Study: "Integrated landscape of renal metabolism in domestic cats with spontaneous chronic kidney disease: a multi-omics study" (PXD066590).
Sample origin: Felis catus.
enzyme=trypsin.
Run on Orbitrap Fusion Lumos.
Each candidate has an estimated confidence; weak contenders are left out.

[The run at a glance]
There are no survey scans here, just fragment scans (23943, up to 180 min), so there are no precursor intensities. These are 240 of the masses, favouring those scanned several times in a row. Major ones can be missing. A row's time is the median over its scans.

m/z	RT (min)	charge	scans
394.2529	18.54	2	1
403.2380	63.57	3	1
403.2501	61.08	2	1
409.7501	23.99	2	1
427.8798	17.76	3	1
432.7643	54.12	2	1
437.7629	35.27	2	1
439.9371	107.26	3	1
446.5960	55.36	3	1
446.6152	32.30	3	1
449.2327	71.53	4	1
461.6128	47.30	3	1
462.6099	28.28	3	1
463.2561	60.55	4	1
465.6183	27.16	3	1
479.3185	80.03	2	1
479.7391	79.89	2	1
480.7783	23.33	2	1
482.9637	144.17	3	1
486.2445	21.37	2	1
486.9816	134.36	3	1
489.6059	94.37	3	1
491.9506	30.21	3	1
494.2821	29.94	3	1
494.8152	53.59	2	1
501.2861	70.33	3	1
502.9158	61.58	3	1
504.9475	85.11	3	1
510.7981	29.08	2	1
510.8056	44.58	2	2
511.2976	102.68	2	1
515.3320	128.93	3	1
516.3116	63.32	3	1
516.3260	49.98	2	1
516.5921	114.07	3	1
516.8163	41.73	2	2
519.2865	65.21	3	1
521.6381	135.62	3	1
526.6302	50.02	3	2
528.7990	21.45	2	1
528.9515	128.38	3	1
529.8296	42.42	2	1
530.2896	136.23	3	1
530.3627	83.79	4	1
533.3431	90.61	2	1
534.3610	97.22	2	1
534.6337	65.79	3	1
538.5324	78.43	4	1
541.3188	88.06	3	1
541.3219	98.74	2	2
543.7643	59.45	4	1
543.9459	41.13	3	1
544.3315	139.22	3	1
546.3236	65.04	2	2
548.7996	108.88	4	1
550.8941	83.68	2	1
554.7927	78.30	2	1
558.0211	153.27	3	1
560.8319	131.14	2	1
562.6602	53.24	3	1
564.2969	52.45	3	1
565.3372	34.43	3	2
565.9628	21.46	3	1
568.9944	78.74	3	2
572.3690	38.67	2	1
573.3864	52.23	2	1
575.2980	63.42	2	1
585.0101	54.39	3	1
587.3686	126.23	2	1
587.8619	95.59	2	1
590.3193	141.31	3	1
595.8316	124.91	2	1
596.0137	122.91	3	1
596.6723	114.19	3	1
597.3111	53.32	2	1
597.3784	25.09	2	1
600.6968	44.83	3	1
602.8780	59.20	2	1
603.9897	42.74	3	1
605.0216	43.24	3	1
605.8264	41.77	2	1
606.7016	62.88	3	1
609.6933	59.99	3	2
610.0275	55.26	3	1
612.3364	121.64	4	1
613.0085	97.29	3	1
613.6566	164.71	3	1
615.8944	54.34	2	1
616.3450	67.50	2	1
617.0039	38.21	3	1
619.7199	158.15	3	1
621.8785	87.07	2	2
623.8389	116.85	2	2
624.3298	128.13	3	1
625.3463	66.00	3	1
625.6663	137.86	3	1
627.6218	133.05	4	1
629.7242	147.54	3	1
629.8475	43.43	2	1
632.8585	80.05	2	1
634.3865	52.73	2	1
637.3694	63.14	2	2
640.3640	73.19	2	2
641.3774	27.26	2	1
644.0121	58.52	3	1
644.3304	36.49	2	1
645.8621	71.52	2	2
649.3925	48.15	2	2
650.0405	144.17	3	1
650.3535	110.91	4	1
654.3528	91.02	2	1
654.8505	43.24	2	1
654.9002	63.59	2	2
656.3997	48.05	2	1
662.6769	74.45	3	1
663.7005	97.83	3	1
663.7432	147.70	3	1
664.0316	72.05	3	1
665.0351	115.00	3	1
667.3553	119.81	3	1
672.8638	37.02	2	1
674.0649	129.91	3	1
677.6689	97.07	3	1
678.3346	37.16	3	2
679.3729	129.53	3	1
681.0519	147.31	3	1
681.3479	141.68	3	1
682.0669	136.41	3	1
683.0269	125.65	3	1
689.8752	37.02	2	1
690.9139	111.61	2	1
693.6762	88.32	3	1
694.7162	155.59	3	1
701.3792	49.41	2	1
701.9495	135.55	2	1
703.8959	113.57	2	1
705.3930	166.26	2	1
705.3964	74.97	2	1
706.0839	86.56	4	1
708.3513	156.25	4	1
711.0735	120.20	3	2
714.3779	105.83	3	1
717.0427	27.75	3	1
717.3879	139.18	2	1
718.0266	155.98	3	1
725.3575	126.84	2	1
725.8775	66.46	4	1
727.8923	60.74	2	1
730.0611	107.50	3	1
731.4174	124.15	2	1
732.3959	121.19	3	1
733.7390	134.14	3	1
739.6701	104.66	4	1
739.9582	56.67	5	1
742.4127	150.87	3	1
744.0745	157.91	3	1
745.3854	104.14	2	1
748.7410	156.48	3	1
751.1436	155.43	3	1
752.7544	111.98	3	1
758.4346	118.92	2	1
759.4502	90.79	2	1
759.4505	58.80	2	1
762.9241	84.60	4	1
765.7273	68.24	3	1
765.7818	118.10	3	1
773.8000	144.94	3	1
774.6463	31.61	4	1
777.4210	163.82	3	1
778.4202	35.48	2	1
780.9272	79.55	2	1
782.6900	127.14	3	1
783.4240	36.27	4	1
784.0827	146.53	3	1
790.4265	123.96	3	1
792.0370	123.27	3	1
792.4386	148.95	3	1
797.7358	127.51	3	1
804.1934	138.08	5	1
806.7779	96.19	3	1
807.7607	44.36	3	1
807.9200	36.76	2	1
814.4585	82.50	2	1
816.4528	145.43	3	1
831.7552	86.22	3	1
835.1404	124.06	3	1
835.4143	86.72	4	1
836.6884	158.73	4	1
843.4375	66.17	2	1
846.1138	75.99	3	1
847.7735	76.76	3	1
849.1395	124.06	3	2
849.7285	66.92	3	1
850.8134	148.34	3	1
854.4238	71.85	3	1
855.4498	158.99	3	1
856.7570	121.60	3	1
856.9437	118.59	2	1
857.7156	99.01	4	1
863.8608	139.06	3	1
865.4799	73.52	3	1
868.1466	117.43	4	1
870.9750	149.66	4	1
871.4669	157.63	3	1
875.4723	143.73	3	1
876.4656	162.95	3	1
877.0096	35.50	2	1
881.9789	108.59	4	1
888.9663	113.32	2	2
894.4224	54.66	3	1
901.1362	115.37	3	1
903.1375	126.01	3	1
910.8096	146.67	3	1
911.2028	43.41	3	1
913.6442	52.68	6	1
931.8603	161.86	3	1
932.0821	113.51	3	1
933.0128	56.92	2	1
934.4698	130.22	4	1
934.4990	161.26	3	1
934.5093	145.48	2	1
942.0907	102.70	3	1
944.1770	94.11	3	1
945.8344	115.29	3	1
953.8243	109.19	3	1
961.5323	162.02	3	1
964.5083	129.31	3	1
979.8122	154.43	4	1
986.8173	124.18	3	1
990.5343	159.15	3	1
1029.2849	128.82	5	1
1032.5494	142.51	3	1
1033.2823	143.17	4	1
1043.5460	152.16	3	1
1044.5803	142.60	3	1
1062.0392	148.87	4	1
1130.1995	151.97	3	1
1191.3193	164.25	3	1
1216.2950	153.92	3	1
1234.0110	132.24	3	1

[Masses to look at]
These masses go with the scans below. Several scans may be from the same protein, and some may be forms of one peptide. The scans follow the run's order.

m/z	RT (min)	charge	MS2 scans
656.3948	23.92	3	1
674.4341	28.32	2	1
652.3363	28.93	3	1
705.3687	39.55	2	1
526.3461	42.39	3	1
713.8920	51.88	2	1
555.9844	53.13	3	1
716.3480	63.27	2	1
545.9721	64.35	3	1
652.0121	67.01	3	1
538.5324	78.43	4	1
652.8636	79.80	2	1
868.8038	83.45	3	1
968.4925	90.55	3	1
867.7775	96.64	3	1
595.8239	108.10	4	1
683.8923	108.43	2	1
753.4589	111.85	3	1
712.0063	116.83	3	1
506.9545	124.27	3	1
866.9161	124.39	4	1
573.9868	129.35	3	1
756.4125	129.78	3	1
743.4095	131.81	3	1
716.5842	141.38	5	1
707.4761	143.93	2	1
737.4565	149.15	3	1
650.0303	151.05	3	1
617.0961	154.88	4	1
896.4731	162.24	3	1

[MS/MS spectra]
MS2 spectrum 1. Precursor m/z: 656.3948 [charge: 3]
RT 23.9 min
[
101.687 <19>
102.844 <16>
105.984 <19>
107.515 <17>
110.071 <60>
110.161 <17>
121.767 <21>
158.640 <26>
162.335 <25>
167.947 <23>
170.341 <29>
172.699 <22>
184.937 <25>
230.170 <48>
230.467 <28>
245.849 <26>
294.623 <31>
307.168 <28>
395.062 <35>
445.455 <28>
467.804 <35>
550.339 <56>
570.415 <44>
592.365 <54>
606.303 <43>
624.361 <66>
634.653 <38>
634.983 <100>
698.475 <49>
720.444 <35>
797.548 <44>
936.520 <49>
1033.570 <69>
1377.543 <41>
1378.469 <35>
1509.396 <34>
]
ID: VLK[TMT6plex]QVHPDTGISSK[TMT6plex]
Confidence in the match: 0.99
From: Histone H2B (H2BC4, A0ABI7Y7W4)
Assigned peaks: immonium H at 110.071, whole tag at 230.170, b_6^2+ at 467.804, y_3 at 550.339, b_3 at 570.415, b_9^2+ at 624.361, b_4 at 698.475, y_5 at 720.444, b_5 at 797.548, y_7 at 936.520, y_8 at 1033.570

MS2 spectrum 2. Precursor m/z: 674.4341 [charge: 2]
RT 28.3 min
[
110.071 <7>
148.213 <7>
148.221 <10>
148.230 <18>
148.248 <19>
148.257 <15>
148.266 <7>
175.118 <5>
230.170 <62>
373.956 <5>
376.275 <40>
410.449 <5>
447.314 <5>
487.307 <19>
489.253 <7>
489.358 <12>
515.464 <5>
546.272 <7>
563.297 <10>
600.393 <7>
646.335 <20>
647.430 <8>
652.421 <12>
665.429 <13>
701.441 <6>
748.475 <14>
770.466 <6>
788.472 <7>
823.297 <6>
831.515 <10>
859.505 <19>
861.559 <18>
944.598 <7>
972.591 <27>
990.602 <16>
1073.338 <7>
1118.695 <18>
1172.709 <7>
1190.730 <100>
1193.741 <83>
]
ID: [TMT6plex]-KELTSALK[TMT6plex]
Confidence in the match: 0.55
Not ruled out: K[TMT6plex]ELTSALK[TMT6plex] (0.40)
From: Annexin (ANXA2, A0ABI8A2K9)
Assigned peaks, assuming the first: whole tag at 230.170, y_1 at 376.275, b_2 at 487.307, y_2 at 489.358, b_3 at 600.393, y_4 at 647.430, precursor-H2O^2+ at 665.429, b_4 at 701.441, y_5 at 748.475, b_5-H2O at 770.466, b_5 at 788.472, a_6 at 831.515, b_6 at 859.505, y_6 at 861.559, a_7 at 944.598, b_7 at 972.591, y_7 at 990.602

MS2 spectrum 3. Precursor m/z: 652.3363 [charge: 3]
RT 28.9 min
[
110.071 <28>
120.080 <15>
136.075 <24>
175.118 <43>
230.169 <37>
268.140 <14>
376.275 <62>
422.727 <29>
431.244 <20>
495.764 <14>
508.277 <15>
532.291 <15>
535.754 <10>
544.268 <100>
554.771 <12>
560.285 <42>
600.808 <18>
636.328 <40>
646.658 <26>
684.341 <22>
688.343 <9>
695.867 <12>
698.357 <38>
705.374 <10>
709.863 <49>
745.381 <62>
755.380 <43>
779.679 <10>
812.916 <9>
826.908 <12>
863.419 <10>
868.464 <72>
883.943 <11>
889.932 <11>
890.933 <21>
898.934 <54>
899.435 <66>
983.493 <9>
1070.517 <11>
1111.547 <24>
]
ID: [TMT6plex]-SNEQRQDIAFAYQR
Confidence in the match: 0.99
From: Annexin (ANXA2, A0ABI8A2K9)
Assigned peaks: immonium F at 120.080, immonium Y at 136.075, y_1 at 175.118, whole tag at 230.169, b_5^2+ at 422.727, b_2 at 431.244, a_3 at 532.291, b_7-NH3^2+ at 535.754, b_7^2+ at 544.268, b_3 at 560.285, b_8^2+ at 600.808, b_9^2+ at 636.328, precursor-NH3^3+ at 646.658, y_5 at 684.341, b_4 at 688.343, y_11^2+ at 698.357, b_10^2+ at 709.863, b_11^2+ at 745.381, y_6 at 755.380, b_12^2+ at 826.908, y_7 at 868.464, b_13^2+ at 890.933, y_8 at 983.493, y_9 at 1111.547

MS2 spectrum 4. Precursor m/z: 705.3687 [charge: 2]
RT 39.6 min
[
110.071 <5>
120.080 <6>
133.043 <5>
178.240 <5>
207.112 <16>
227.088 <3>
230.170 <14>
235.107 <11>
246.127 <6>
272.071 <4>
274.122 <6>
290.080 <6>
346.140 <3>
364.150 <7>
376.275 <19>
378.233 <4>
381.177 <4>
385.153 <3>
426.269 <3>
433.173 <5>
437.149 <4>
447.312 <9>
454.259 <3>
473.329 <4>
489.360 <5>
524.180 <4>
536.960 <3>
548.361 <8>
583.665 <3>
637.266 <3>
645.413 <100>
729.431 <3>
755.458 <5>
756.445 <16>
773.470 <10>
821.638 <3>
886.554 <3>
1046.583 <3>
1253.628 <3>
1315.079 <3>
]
ID: SFEC[Carbamidomethyl]LQPTAK[TMT6plex]
Confidence in the match: 0.99
From: Acrosin (CFI, A0ABI7ZBP8)
Assigned peaks: immonium F at 120.080, immonium C(cam) at 133.043, a_2 at 207.112, whole tag at 230.170, b_2 at 235.107, internal C[Carbamidomethyl]L-CO at 246.127, internal EC[Carbamidomethyl]-H2O at 272.071, internal C[Carbamidomethyl]L at 274.122, internal EC[Carbamidomethyl] at 290.080, b_3-H2O at 346.140, b_3 at 364.150, y_1 at 376.275, y_5-H2O^2+ at 378.233, internal FEC[Carbamidomethyl] at 437.149, y_2 at 447.312, b_4 at 524.180, y_3 at 548.361, b_5 at 637.266, y_4 at 645.413, y_5-H2O at 755.458, y_5-NH3 at 756.445, y_5 at 773.470, y_6 at 886.554, y_7 at 1046.583

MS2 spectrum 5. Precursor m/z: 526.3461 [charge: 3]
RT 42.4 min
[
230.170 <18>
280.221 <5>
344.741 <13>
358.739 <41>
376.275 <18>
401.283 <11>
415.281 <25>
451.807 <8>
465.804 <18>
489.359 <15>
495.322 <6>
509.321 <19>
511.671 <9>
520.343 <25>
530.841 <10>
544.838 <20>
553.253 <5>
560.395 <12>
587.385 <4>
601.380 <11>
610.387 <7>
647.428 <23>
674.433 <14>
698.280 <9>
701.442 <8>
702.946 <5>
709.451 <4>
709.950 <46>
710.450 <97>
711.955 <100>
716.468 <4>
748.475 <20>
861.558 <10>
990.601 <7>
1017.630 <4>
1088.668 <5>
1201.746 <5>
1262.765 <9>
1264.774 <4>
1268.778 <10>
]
ID: [TMT6plex]-K[TMT6plex]ELTSALK[TMT6plex]
Confidence in the match: 0.99
From: Annexin (ANXA2, A0ABI8A2K9)
Assigned peaks: whole tag at 230.170, b_2^2+ at 358.739, y_1 at 376.275, b_3^2+ at 415.281, b_4^2+ at 465.804, y_2 at 489.359, b_5^2+ at 509.321, precursor-H2O^3+ at 520.343, b_6^2+ at 544.838, y_3 at 560.395, b_7^2+ at 601.380, y_4 at 647.428, b_2 at 716.468, y_5 at 748.475, y_6 at 861.558, y_7 at 990.601, b_5 at 1017.630, b_6 at 1088.668, b_7 at 1201.746

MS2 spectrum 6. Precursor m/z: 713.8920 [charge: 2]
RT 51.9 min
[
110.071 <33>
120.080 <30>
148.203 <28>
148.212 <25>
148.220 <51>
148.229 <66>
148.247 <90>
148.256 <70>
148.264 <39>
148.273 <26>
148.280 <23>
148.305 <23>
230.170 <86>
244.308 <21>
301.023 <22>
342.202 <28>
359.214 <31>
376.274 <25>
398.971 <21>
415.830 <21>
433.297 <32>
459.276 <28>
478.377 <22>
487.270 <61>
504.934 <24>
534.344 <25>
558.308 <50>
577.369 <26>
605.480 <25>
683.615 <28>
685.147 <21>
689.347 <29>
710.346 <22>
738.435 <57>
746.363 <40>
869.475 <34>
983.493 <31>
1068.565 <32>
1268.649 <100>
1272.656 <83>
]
ID: [TMT6plex]-EGAAMGFTGK[TMT6plex]
Confidence in the match: 0.99
From: Citramalyl-CoA lyase (CLYBL, A0ABI7WN51)
Assigned peaks: immonium F at 120.080, whole tag at 230.170, b_1 at 359.214, y_1 at 376.274, y_2 at 433.297, a_3 at 459.276, b_3 at 487.270, y_3 at 534.344, b_4 at 558.308, b_5 at 689.347, y_5 at 738.435, b_6 at 746.363, y_6 at 869.475, y_9 at 1068.565

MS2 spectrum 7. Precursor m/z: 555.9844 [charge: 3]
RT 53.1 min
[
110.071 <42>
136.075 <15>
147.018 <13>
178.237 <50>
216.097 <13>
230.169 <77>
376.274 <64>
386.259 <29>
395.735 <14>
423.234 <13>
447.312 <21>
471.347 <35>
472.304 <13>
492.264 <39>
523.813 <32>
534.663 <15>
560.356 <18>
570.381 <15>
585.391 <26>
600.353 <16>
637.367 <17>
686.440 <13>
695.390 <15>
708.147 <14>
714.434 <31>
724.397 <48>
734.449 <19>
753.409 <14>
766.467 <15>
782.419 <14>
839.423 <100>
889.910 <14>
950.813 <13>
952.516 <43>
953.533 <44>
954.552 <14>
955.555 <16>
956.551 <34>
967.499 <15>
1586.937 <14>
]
ID: IK[TMT6plex]NEIDSTLTFR
Confidence in the match: 0.99
From: Succinate dehydrogenase [ubiquinone] iron-sulfur subunit, mitochondrial (SDHB, A0ABI7ZAK4)
Assigned peaks: whole tag at 230.169, y_3 at 423.234, b_2 at 471.347, b_3 at 585.391, y_5 at 637.367, a_4 at 686.440, b_4 at 714.434, y_6 at 724.397, y_7 at 839.423, y_8 at 952.516

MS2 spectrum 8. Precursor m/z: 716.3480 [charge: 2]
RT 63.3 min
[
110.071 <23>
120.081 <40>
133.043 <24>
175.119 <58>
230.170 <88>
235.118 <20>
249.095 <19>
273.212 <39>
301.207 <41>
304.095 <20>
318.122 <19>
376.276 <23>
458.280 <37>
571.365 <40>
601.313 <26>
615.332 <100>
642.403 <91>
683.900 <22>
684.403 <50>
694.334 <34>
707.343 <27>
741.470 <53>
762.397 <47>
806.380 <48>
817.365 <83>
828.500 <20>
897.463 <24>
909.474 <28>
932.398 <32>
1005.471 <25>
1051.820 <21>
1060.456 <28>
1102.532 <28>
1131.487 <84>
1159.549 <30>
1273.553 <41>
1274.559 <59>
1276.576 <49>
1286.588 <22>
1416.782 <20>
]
ID: [TMT6plex]-AAQDFFSTC[Carbamidomethyl]R
Confidence in the match: 0.99
From: Uroporphyrinogen decarboxylase (UROD, A0ABI7ZV93)
Assigned peaks: immonium F at 120.081, immonium C(cam) at 133.043, y_1 at 175.119, whole tag at 230.170, a_1 at 273.212, b_1 at 301.207, y_2-NH3 at 318.122, b_4 at 615.332, precursor-H2O^2+ at 707.343, b_5 at 762.397, y_6 at 817.365, b_6 at 909.474, y_7 at 932.398, y_8 at 1060.456, y_9 at 1131.487

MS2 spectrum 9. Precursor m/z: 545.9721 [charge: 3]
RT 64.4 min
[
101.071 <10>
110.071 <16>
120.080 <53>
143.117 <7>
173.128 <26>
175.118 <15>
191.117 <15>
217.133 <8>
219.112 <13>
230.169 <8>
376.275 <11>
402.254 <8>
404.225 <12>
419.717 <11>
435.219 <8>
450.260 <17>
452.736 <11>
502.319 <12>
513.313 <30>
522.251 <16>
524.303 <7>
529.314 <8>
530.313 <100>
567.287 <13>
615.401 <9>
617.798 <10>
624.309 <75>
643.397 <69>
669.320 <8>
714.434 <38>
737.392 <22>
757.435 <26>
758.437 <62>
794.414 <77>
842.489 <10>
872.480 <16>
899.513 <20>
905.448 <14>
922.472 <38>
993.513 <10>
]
ID: [TMT6plex]-ATQLAQGLGYTGAR
Confidence in the match: 0.99
From: Rhodanese domain-containing protein (TSTD1, A0ABI7YFH6)
Assigned peaks: immonium Q at 101.071, y_1 at 175.118, whole tag at 230.169, b_2 at 402.254, y_4 at 404.225, y_9-H2O^2+ at 452.736, a_3 at 502.319, b_3 at 530.313, y_5 at 567.287, a_4 at 615.401, y_6 at 624.309, b_4 at 643.397, b_5 at 714.434, y_7 at 737.392, y_8 at 794.414, b_6 at 842.489, b_7 at 899.513, y_9-NH3 at 905.448, y_9 at 922.472, y_10 at 993.513

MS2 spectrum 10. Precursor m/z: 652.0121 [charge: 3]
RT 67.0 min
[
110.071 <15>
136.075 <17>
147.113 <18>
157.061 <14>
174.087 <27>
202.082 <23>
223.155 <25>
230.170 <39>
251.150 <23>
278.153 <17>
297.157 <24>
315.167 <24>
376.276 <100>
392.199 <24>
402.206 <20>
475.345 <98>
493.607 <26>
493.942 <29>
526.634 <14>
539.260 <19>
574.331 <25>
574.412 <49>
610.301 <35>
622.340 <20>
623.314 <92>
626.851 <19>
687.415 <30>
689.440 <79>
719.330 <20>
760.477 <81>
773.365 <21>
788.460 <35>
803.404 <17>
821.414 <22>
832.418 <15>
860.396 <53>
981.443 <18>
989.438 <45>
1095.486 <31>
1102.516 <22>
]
ID: HIGSIDPTC[Carbamidomethyl]NVADVVK[TMT6plex]
Confidence in the match: 0.99
From: Protein-serine/threonine kinase (PDK3, A0ABI7YB08)
Assigned peaks: immonium H at 110.071, a_2 at 223.155, whole tag at 230.170, b_2 at 251.150, y_1 at 376.276, b_8-H2O^2+ at 402.206, y_2 at 475.345, y_3 at 574.412, b_6 at 623.314, y_4 at 689.440, y_5 at 760.477, b_8-H2O at 803.404, b_8 at 821.414, b_9 at 981.443, b_10 at 1095.486

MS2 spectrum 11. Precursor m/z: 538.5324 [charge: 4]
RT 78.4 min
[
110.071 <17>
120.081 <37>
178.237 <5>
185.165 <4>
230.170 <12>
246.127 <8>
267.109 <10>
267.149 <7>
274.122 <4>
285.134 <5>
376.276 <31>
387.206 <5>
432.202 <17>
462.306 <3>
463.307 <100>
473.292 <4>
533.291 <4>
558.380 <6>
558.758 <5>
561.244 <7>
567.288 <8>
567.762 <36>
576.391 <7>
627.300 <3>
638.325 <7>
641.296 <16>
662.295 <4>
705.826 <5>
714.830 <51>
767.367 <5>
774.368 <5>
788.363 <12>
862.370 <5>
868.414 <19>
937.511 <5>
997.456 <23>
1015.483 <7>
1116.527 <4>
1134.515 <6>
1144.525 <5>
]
ID: FFHETEAPRPTDFLSK[TMT6plex]
Confidence in the match: 0.99
From: NADH dehydrogenase [ubiquinone] 1 alpha subcomplex subunit 6 (NDUFA6, A0ABI7ZHZ0)
Assigned peaks: immonium H at 110.071, immonium F at 120.081, whole tag at 230.170, internal HE at 267.109, a_2 at 267.149, internal FH at 285.134, y_1 at 376.276, b_3 at 432.202, y_2 at 463.307, y_3-H2O at 558.380, b_4 at 561.244, internal PRPTD at 567.288, y_3 at 576.391, b_5 at 662.295, b_12-H2O^2+ at 705.826, b_12^2+ at 714.830, b_13^2+ at 788.363, b_7 at 862.370

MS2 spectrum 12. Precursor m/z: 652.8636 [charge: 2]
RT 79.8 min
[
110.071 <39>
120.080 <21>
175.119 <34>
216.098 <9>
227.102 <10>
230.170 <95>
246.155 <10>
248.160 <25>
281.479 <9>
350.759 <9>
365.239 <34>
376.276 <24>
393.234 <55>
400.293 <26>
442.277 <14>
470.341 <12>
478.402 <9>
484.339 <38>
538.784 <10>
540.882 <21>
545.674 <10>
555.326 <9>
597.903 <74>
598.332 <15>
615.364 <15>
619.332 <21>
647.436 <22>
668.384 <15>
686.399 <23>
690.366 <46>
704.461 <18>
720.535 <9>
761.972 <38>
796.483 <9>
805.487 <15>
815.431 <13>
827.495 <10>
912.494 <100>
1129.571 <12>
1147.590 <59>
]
ID: [TMT6plex]-YPEAPPFVR
Confidence in the match: 0.99
From: a variant or close relative of Ubiquitin conjugating enzyme E2 V2 (UBE2V2, A0ABI7X6Y5)
Assigned peaks: immonium F at 120.080, y_1 at 175.119, whole tag at 230.170, a_1 at 365.239, b_1 at 393.234, y_5-NH3 at 598.332, y_5 at 615.364, b_3 at 619.332, y_6 at 686.399, b_4 at 690.366, y_8 at 912.494

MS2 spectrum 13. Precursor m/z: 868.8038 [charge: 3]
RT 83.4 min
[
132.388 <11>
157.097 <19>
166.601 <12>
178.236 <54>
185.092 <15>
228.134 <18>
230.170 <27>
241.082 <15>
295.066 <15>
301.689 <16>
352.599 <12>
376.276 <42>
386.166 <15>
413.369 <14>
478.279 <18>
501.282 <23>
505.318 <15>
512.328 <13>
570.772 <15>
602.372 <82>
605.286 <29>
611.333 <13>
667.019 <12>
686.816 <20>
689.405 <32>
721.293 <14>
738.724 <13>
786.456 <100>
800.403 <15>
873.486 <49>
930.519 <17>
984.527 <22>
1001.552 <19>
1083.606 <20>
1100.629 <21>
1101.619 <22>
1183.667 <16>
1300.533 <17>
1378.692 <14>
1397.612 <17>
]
ID: QVIHPNQIAVVQEQFSPSPEK[TMT6plex]
Confidence in the match: 0.99
From: Citramalyl-CoA lyase (CLYBL, A0ABI7WN51)
Assigned peaks: internal SP-CO at 157.097, internal SP at 185.092, b_2 at 228.134, whole tag at 230.170, y_3^2+ at 301.689, y_1 at 376.276, internal QEQ at 386.166, b_4 at 478.279, b_9^2+ at 501.282, y_2 at 505.318, y_3 at 602.372, y_4 at 689.405, y_5 at 786.456, b_7-NH3 at 800.403, y_6 at 873.486, b_8 at 930.519, b_9-NH3 at 984.527, b_9 at 1001.552, b_10-NH3 at 1083.606, b_10 at 1100.629

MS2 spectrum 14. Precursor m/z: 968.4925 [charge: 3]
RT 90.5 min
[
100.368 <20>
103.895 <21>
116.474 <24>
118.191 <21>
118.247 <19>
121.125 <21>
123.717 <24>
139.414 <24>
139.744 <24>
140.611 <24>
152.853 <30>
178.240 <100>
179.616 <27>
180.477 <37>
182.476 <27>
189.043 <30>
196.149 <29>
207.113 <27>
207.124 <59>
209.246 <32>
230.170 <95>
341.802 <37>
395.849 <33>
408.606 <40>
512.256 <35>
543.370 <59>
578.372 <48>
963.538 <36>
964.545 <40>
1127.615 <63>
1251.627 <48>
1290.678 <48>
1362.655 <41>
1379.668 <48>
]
ID: [TMT6plex]-LISYQEC[Carbamidomethyl]QQPHYYGSEITTK[TMT6plex]
Confidence in the match: 0.90
From: Urokinase-type plasminogen activator (PLAU, A0ABI7ZZ57)
Assigned peaks: whole tag at 230.170, b_3 at 543.370, y_3 at 578.372, b_6 at 963.538, y_7 at 964.545, y_8 at 1127.615, b_8 at 1251.627, y_9 at 1290.678, b_9-NH3 at 1362.655

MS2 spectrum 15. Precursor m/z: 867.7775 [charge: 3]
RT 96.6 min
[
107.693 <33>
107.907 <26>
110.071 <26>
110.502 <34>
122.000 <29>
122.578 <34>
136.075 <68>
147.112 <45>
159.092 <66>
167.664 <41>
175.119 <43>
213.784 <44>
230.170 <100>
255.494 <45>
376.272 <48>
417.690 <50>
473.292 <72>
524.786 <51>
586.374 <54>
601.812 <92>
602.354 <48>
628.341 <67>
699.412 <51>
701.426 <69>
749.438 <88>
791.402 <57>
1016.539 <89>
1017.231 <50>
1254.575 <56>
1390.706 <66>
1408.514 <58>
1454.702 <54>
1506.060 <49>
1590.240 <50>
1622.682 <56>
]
ID: K[TMT6plex]DLYANNVLSGGTTM[Oxidation]YPGIADR
Confidence in the match: 0.55
Not ruled out: [TMT6plex]-KDLYANNVLSGGTTM[Oxidation]YPGIADR (0.35)
From: a variant or close relative of Actin, cytoplasmic 1 (ACTB, A0ABI7WIJ4)
Assigned peaks, assuming the first: immonium Y at 136.075, y_1 at 175.119, whole tag at 230.170, b_2 at 473.292, b_7^2+ at 524.786, b_3 at 586.374, y_6 at 628.341, b_4 at 749.438, y_7 at 791.402, y_12 at 1254.575, y_14 at 1454.702

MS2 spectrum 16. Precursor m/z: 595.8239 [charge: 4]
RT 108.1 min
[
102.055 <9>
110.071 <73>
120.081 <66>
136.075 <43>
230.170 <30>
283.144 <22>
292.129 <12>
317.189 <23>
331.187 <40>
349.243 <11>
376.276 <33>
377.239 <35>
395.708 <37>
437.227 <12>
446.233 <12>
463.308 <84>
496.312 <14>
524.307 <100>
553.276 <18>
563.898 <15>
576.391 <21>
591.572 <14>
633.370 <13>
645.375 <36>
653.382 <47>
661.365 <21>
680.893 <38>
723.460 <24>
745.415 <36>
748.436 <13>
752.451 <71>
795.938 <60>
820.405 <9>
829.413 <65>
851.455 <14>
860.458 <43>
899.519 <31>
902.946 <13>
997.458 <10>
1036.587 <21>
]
Relative to scan 11, the neutral mass is about 229.17 Da heavier. The peaks in common include that scan's y_1, y_2 and y_3. Moved by the same mass, divided by the ion's charge: that scan's b_3 to 661.365, b_12^2+ to 829.413, b_13^2+ to 902.946.
ID: [TMT6plex]-FFHETEAPRPTDFLSK[TMT6plex]
Confidence in the match: 0.99
From: NADH dehydrogenase [ubiquinone] 1 alpha subcomplex subunit 6 (NDUFA6, A0ABI7ZHZ0)
Assigned peaks: immonium E at 102.055, immonium H at 110.071, immonium F at 120.081, whole tag at 230.170, b_3^2+ at 331.187, a_1 at 349.243, y_1 at 376.276, b_1 at 377.239, b_4^2+ at 395.708, b_5-H2O^2+ at 437.227, b_5^2+ at 446.233, y_2 at 463.308, a_2 at 496.312, b_2 at 524.307, b_12^3+ at 553.276, y_3 at 576.391, precursor-NH3^4+ at 591.572, a_3 at 633.370, y_9^2+ at 645.375, b_3 at 661.365, y_10^2+ at 680.893, y_4 at 723.460, y_11^2+ at 745.415, y_12^2+ at 795.938, b_12-H2O^2+ at 820.405, b_12^2+ at 829.413, y_13-H2O^2+ at 851.455, y_13^2+ at 860.458, b_13^2+ at 902.946, y_7 at 1036.587

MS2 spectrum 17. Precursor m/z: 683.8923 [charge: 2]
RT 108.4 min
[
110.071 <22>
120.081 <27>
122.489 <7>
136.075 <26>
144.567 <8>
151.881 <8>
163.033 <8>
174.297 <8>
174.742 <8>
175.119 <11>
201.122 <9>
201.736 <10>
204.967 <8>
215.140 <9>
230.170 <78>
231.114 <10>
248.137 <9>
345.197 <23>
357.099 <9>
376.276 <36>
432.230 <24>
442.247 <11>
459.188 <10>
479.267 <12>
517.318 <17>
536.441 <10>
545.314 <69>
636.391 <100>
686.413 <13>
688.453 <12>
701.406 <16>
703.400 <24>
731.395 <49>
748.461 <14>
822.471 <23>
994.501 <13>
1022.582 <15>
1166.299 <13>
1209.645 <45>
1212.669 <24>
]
ID: [TMT6plex]-DSLWPYK[TMT6plex]
Confidence in the match: 0.95
From: Deoxynucleoside triphosphate triphosphohydrolase SAMHD1 (SAMHD1, M3WHZ0)
Assigned peaks: immonium Y at 136.075, internal SL at 201.122, whole tag at 230.170, b_1 at 345.197, y_1 at 376.276, b_2 at 432.230, a_3 at 517.318, b_3 at 545.314, y_3 at 636.391, a_4 at 703.400, b_4 at 731.395, y_4 at 822.471, y_6 at 1022.582

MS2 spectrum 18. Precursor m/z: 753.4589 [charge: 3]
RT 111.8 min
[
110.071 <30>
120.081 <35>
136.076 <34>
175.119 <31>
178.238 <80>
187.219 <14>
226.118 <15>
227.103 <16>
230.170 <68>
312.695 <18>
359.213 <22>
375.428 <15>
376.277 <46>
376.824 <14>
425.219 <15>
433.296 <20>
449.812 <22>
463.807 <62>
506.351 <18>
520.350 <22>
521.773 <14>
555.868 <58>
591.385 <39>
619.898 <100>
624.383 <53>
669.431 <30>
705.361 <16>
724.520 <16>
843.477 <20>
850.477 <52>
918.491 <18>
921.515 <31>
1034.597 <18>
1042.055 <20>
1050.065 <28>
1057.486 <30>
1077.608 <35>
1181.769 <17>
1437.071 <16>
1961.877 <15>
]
ID: [TMT6plex]-K[TMT6plex]LPELAAGVAPEPPLAAR
Confidence in the match: 0.99
From: Ras interacting protein 1 (RASIP1, A0ABI8API5)
Assigned peaks: y_1 at 175.119, internal PE at 227.103, whole tag at 230.170, y_6^2+ at 312.695, b_4^2+ at 463.807, b_5^2+ at 520.350, b_6^2+ at 555.868, b_7^2+ at 591.385, b_8^2+ at 619.898, y_6 at 624.383, b_9^2+ at 669.431, y_8 at 850.477, y_9 at 921.515, y_11 at 1077.608, b_7 at 1181.769

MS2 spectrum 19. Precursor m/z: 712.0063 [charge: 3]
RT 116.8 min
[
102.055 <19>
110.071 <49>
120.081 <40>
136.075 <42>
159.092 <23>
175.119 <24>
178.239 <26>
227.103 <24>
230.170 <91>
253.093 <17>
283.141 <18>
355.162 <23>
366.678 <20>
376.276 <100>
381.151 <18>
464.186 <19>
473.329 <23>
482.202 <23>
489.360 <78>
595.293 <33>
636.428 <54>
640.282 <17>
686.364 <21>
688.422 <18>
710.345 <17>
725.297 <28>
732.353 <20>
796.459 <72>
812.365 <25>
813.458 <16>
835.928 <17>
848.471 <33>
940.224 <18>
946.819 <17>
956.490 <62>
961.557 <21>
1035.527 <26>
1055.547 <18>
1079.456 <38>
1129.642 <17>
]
ID: DHQTWGPEQVC[Carbamidomethyl]C[Carbamidomethyl]FLK[TMT6plex]
Confidence in the match: 0.99
From: Deoxynucleoside triphosphate triphosphohydrolase SAMHD1 (SAMHD1, M3WHZ0)
Assigned peaks: immonium E at 102.055, immonium H at 110.071, immonium F at 120.081, immonium W at 159.092, internal PE at 227.103, whole tag at 230.170, b_2 at 253.093, internal PEQ at 355.162, y_1 at 376.276, b_3 at 381.151, b_4-H2O at 464.186, b_4 at 482.202, y_2 at 489.360, y_3 at 636.428, b_6 at 725.297, y_4 at 796.459, y_5 at 956.490, b_9 at 1079.456

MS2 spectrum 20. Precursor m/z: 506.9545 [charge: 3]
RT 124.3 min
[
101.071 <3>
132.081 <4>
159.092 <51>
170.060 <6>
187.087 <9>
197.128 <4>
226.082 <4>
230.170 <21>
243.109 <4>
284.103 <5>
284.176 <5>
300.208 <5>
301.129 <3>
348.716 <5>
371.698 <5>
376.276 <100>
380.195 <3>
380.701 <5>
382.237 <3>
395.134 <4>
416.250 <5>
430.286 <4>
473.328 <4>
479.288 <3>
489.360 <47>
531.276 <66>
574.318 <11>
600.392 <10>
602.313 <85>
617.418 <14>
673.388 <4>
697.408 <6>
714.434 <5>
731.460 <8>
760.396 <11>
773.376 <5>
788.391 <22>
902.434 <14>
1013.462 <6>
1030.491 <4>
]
ID: [TMT6plex]-WDAWNQLK[TMT6plex]
Confidence in the match: 0.99
From: Acyl-CoA-binding protein (REEP5, A0ABI7WN12)
Assigned peaks: immonium Q at 101.071, immonium W at 159.092, whole tag at 230.170, internal NQ at 243.109, internal WN at 301.129, y_1 at 376.276, b_1 at 416.250, y_2 at 489.360, b_2 at 531.276, a_3 at 574.318, y_3-NH3 at 600.392, b_3 at 602.313, y_3 at 617.418, y_4-NH3 at 714.434, y_4 at 731.460, a_4 at 760.396, b_4 at 788.391, b_5 at 902.434, b_6-NH3 at 1013.462, b_6 at 1030.491

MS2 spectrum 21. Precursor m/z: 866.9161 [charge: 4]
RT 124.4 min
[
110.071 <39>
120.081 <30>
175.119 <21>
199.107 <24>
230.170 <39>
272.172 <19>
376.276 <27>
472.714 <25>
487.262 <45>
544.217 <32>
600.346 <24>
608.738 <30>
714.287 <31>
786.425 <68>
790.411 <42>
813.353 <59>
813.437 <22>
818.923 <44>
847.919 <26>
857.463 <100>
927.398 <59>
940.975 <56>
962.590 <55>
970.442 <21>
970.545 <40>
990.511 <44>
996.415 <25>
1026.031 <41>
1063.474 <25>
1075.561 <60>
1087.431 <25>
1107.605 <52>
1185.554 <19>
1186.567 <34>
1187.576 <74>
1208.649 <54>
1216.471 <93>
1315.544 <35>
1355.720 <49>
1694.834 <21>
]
ID: ANEFHDVNC[Carbamidomethyl]EVVAVSVDSHFTHLAWINTPR
Confidence in the match: 0.99
From: Thioredoxin-dependent peroxide reductase, mitochondrial (PRDX3, A0ABI7WRS3)
Assigned peaks: immonium H at 110.071, immonium F at 120.081, y_1 at 175.119, internal TP at 199.107, y_2 at 272.172, y_4 at 487.262, b_9^2+ at 544.217, y_5 at 600.346, b_10^2+ at 608.738, b_6 at 714.287, y_6 at 786.425, y_13^2+ at 790.411, b_7 at 813.353, y_14^2+ at 847.919, y_7 at 857.463, b_8 at 927.398, y_16^2+ at 940.975, y_8 at 970.545, y_17^2+ at 990.511, y_18^2+ at 1026.031, y_19^2+ at 1075.561, b_9 at 1087.431, y_9 at 1107.605, y_10 at 1208.649, b_10 at 1216.471, b_11 at 1315.544, y_11 at 1355.720, y_14 at 1694.834

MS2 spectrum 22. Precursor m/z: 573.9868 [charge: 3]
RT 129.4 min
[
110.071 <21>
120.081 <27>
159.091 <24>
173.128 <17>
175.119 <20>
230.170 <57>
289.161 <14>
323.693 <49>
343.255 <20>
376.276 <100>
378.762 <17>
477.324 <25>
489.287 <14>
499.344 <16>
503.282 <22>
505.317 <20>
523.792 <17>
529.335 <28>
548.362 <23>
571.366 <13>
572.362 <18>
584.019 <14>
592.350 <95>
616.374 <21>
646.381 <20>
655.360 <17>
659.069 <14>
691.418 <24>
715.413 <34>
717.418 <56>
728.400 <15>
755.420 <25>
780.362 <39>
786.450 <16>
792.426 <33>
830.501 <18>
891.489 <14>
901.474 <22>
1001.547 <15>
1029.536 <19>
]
ID: [TMT6plex]-LWWADQVSEK[TMT6plex]
Confidence in the match: 0.99
From: EGF-like domain-containing protein (LRP1, A0ABI7YCZ1)
Assigned peaks: immonium W at 159.091, whole tag at 230.170, b_1 at 343.255, y_1 at 376.276, y_2 at 505.317, b_2 at 529.335, y_3 at 592.350, y_4 at 691.418, b_3 at 715.413, b_4 at 786.450, b_5 at 901.474, a_6 at 1001.547, b_6 at 1029.536

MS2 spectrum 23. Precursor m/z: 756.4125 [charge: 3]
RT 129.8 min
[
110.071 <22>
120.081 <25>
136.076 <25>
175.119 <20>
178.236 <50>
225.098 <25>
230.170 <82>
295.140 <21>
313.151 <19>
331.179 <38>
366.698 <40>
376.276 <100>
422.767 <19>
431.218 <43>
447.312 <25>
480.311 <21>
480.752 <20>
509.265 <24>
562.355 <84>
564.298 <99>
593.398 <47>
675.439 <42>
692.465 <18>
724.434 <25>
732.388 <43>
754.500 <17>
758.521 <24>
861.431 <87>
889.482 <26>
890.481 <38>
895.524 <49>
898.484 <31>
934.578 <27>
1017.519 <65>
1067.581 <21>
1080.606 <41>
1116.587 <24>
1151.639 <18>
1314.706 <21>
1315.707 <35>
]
ID: [TMT6plex]-GYNPAEVGVAGQGYLWK[TMT6plex]
Confidence in the match: 0.99
From: Translation initiation factor eIF2B subunit epsilon (EIF2B5, A0ABI7ZZH3)
Assigned peaks: immonium Y at 136.076, whole tag at 230.170, y_1 at 376.276, y_2 at 562.355, b_3 at 564.298, y_3 at 675.439, b_5 at 732.388, b_6 at 861.431, y_5 at 895.524, b_8 at 1017.519, y_7 at 1080.606, b_9 at 1116.587, y_8 at 1151.639

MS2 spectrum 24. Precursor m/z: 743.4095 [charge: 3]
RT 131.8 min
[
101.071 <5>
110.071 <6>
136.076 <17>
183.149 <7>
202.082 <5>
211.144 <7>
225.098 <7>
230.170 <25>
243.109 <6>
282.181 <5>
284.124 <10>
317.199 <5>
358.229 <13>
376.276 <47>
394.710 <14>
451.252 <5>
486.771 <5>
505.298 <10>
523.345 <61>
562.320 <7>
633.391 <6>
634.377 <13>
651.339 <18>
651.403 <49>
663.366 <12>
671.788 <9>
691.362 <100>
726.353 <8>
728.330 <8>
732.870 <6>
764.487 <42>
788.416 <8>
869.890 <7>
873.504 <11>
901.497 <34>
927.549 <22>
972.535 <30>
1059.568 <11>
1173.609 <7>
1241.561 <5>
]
ID: [TMT6plex]-QFGEPLASNQYLQFK[TMT6plex]
Confidence in the match: 0.99
From: Acyl-CoA dehydrogenase family member 8 (ACAD8, A0ABI7XAX1)
Assigned peaks: immonium Q at 101.071, immonium Y at 136.076, internal PL-CO at 183.149, internal SN at 202.082, internal PL at 211.144, whole tag at 230.170, internal NQ at 243.109, internal PLA at 282.181, internal GEP at 284.124, b_1 at 358.229, y_1 at 376.276, b_2 at 505.298, y_2 at 523.345, b_3 at 562.320, y_3-H2O at 633.391, y_3-NH3 at 634.377, y_3 at 651.403, a_4 at 663.366, b_4 at 691.362, y_4 at 764.487, b_5 at 788.416, a_6 at 873.504, b_6 at 901.497, y_5 at 927.549, b_7 at 972.535, b_8 at 1059.568, b_9 at 1173.609

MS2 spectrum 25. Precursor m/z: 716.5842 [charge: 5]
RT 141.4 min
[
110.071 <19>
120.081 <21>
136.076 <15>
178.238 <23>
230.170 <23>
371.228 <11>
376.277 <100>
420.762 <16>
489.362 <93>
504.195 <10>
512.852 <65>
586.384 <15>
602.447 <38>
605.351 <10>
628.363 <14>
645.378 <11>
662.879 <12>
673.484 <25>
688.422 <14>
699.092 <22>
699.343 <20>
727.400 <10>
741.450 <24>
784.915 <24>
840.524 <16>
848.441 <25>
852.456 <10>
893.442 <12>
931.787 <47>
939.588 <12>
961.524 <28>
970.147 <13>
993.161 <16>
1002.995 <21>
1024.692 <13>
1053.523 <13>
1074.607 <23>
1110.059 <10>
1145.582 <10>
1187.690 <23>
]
ID: [TMT6plex]-FEVENLILHEDYSADTLAHHNDIALLK[TMT6plex]
Confidence in the match: 0.99
From: Urokinase-type plasminogen activator (PLAU, A0ABI7ZZ57)
Assigned peaks: immonium H at 110.071, immonium F at 120.081, immonium Y at 136.076, whole tag at 230.170, y_1 at 376.277, y_2 at 489.362, internal HHND at 504.195, y_3 at 602.447, b_3 at 605.351, y_9^2+ at 645.378, b_9^2+ at 662.879, y_4 at 673.484, b_10^2+ at 727.400, b_11^2+ at 784.915, b_5 at 848.441, b_21^3+ at 893.442, b_22^3+ at 931.787, b_6 at 961.524, b_24^3+ at 993.161, b_15^2+ at 1002.995, b_16^2+ at 1053.523, b_7 at 1074.607, b_17^2+ at 1110.059, b_18^2+ at 1145.582, b_8 at 1187.690

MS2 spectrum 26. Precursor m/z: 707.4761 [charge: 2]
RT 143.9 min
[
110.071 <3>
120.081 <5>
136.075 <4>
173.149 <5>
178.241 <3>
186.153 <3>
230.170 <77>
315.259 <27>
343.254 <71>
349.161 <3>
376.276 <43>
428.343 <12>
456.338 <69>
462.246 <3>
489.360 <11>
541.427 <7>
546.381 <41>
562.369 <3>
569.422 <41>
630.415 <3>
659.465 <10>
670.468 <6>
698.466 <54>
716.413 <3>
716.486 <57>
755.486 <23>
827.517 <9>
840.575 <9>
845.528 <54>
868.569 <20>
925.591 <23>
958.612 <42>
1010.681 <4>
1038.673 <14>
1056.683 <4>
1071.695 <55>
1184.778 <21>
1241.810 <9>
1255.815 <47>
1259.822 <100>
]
ID: [TMT6plex]-LLIEGLGLK[TMT6plex]
Confidence in the match: 0.99
From: Alpha-methylacyl-CoA racemase (SLC45A2, A0ABI7Y157)
Assigned peaks: whole tag at 230.170, a_1 at 315.259, b_1 at 343.254, y_1 at 376.276, a_2 at 428.343, b_2 at 456.338, y_2 at 489.360, a_3 at 541.427, y_3 at 546.381, b_3 at 569.422, y_4 at 659.465, a_4 at 670.468, b_4 at 698.466, y_5 at 716.486, b_5 at 755.486, y_6-H2O at 827.517, a_6 at 840.575, y_6 at 845.528, b_6 at 868.569, b_7 at 925.591, y_7 at 958.612, a_8 at 1010.681, b_8 at 1038.673, y_8 at 1071.695

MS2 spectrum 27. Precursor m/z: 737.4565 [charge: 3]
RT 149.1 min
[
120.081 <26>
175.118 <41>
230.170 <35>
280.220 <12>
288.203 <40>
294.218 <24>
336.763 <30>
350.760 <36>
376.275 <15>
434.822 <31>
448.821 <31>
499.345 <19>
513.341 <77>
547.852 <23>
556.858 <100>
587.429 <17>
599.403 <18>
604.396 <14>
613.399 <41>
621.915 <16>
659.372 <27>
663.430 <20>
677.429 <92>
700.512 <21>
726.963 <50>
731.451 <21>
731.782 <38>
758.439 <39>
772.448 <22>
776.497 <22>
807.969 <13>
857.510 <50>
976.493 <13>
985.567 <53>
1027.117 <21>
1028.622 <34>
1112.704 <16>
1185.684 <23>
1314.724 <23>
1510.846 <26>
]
ID: [TMT6plex]-K[TMT6plex]LPVESIQVVLEELR
Confidence in the match: 0.99
From: Vacuolar protein-sorting-associated protein 25 (TWIST1, A0ABI7X709)
Assigned peaks: y_1 at 175.118, whole tag at 230.170, y_2 at 288.203, b_1^2+ at 294.218, b_2^2+ at 350.760, b_4^2+ at 448.821, b_5^2+ at 513.341, b_6-H2O^2+ at 547.852, b_6^2+ at 556.858, b_1 at 587.429, b_7-H2O^2+ at 604.396, b_7^2+ at 613.399, y_5 at 659.372, b_8^2+ at 677.429, b_2 at 700.512, b_9^2+ at 726.963, precursor-H2O^3+ at 731.451, precursor-NH3^3+ at 731.782, y_6 at 758.439, b_10^2+ at 776.497, y_7 at 857.510, y_8 at 985.567, b_6 at 1112.704, y_10 at 1185.684, y_11 at 1314.724, y_13 at 1510.846

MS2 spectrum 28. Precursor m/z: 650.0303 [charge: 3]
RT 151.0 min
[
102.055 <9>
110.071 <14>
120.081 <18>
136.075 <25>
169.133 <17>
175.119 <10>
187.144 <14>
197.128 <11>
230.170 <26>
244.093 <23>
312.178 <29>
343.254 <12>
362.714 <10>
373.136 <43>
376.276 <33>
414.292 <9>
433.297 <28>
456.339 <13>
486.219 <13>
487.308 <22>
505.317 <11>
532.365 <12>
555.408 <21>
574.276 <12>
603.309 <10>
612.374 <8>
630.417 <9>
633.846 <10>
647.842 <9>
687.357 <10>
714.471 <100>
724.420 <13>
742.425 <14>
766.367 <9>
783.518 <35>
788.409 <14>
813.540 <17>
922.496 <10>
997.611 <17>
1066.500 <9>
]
ID: [TMT6plex]-LLVLDVDYTLFDHR
Confidence in the match: 0.99
From: Ubiquitin-like domain-containing CTD phosphatase 1 (UBLCP1, A0ABI7WS28)
Assigned peaks: immonium H at 110.071, immonium F at 120.081, immonium Y at 136.075, y_1 at 175.119, whole tag at 230.170, y_2 at 312.178, b_1 at 343.254, b_2 at 456.339, b_3 at 555.408, y_4 at 574.276, y_5 at 687.357, b_5 at 783.518, y_6 at 788.409, b_7 at 997.611, y_8 at 1066.500

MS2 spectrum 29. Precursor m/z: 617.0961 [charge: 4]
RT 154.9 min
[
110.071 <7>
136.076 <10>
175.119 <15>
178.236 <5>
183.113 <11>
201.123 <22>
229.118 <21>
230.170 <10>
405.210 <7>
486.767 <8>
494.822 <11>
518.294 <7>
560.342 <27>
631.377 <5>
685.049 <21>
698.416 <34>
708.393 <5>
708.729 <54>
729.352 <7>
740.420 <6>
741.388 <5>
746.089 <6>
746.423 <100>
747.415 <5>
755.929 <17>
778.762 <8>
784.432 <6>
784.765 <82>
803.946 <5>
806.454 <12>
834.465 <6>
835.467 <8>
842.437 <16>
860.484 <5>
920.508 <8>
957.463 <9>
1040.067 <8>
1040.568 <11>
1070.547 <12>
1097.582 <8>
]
ID: LDLAGRDLTDYLMK[TMT6plex]ILTER
Confidence in the match: 0.99
From: Actin, cytoplasmic 1 (ACTB, A0ABI7WIJ4)
Assigned peaks: immonium Y at 136.076, y_1 at 175.119, a_2 at 201.123, b_2 at 229.118, whole tag at 230.170, y_3 at 405.210, y_6^2+ at 494.822, y_4 at 518.294, y_7^2+ at 560.342, y_5 at 631.377, y_15^3+ at 685.049, y_9^2+ at 698.416, y_16^3+ at 708.729, b_7 at 741.388, y_17^3+ at 746.423, y_10-NH3^2+ at 747.415, y_10^2+ at 755.929, y_18^3+ at 784.765, y_11^2+ at 806.454, y_13^2+ at 920.508, b_10 at 1070.547

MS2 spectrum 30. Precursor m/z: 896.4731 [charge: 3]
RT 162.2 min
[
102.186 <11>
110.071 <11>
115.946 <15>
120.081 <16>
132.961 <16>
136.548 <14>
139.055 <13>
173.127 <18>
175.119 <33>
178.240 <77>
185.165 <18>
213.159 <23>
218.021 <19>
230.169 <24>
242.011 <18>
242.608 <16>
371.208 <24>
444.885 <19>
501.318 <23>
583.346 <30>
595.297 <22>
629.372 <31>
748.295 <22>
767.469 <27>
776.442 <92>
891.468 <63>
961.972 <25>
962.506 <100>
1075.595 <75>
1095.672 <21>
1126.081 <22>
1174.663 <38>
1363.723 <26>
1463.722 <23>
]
ID: VLELAGLAPGPFC[Carbamidomethyl]GMVLADFGAQVVR
Confidence in the match: 0.90
From: Alpha-methylacyl-CoA racemase (SLC45A2, A0ABI7Y157)
Assigned peaks: immonium F at 120.081, y_1 at 175.119, a_2 at 185.165, b_2 at 213.159, y_4 at 501.318, b_6 at 583.346, y_6 at 629.372, b_8 at 767.469, y_7 at 776.442, y_8 at 891.468, y_9 at 962.506, y_10 at 1075.595, y_11 at 1174.663

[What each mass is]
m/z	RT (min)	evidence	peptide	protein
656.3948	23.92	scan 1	VLK[TMT6plex]QVHPDTGISSK[TMT6plex]	H2BC4
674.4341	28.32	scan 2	[TMT6plex]-KELTSALK[TMT6plex] (site uncertain)	ANXA2
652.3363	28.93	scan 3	[TMT6plex]-SNEQRQDIAFAYQR	ANXA2
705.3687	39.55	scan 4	SFEC[Carbamidomethyl]LQPTAK[TMT6plex]	CFI
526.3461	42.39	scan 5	[TMT6plex]-K[TMT6plex]ELTSALK[TMT6plex]	ANXA2
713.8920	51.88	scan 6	[TMT6plex]-EGAAMGFTGK[TMT6plex]	CLYBL
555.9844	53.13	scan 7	IK[TMT6plex]NEIDSTLTFR	SDHB
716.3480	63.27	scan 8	[TMT6plex]-AAQDFFSTC[Carbamidomethyl]R	UROD
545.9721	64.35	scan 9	[TMT6plex]-ATQLAQGLGYTGAR	TSTD1
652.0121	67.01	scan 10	HIGSIDPTC[Carbamidomethyl]NVADVVK[TMT6plex]	PDK3
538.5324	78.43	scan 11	FFHETEAPRPTDFLSK[TMT6plex]	NDUFA6
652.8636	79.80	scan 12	[TMT6plex]-YPEAPPFVR	a variant or close relative of UBE2V2
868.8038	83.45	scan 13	QVIHPNQIAVVQEQFSPSPEK[TMT6plex]	CLYBL
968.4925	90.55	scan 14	[TMT6plex]-LISYQEC[Carbamidomethyl]QQPHYYGSEITTK[TMT6plex]	PLAU
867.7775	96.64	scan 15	K[TMT6plex]DLYANNVLSGGTTM[Oxidation]YPGIADR (site uncertain)	a variant or close relative of ACTB
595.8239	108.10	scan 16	[TMT6plex]-FFHETEAPRPTDFLSK[TMT6plex]	NDUFA6
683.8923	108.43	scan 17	[TMT6plex]-DSLWPYK[TMT6plex]	SAMHD1
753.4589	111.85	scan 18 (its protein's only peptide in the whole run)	[TMT6plex]-K[TMT6plex]LPELAAGVAPEPPLAAR	RASIP1 (rests on one peptide)
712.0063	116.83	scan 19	DHQTWGPEQVC[Carbamidomethyl]C[Carbamidomethyl]FLK[TMT6plex]	SAMHD1
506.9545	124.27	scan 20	[TMT6plex]-WDAWNQLK[TMT6plex]	REEP5
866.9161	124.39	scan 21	ANEFHDVNC[Carbamidomethyl]EVVAVSVDSHFTHLAWINTPR	PRDX3
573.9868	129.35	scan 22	[TMT6plex]-LWWADQVSEK[TMT6plex]	LRP1
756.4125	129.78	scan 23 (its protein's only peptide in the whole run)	[TMT6plex]-GYNPAEVGVAGQGYLWK[TMT6plex]	EIF2B5 (rests on one peptide)
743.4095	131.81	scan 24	[TMT6plex]-QFGEPLASNQYLQFK[TMT6plex]	ACAD8
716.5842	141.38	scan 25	[TMT6plex]-FEVENLILHEDYSADTLAHHNDIALLK[TMT6plex]	PLAU
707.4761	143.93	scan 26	[TMT6plex]-LLIEGLGLK[TMT6plex]	SLC45A2
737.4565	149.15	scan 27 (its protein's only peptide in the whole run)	[TMT6plex]-K[TMT6plex]LPVESIQVVLEELR	TWIST1 (rests on one peptide)
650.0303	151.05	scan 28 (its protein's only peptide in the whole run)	[TMT6plex]-LLVLDVDYTLFDHR	UBLCP1 (rests on one peptide)
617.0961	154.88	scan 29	LDLAGRDLTDYLMK[TMT6plex]ILTER	ACTB
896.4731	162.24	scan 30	VLELAGLAPGPFC[Carbamidomethyl]GMVLADFGAQVVR	SLC45A2

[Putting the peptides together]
- Scans 2, 3 and 5: 2 peptides of Annexin (ANXA2, A0ABI8A2K9). These scans cover residues 72-85 and 89-96 of its 347 residues.
- Scans 6 and 13: 2 peptides of Citramalyl-CoA lyase (CLYBL, A0ABI7WN51). These scans cover residues 351-381 of its 431 residues.
- Scans 14 and 25: 2 peptides of Urokinase-type plasminogen activator (PLAU, A0ABI7ZZ57). These scans cover residues 339-365 and 424-443 of its 516 residues.
- Scans 15 and 29: 2 peptides of Actin, cytoplasmic 1 (ACTB, A0ABI7WIJ4) or of its close relatives.
- Scans 17 and 19: 2 peptides of Deoxynucleoside triphosphate triphosphohydrolase SAMHD1 (SAMHD1, M3WHZ0). These scans cover residues 41-55 and 282-288 of its 627 residues.
- Scans 26 and 30: 2 peptides of Alpha-methylacyl-CoA racemase (SLC45A2, A0ABI7Y157). These scans cover residues 8-33 and 243-251 of its 362 residues.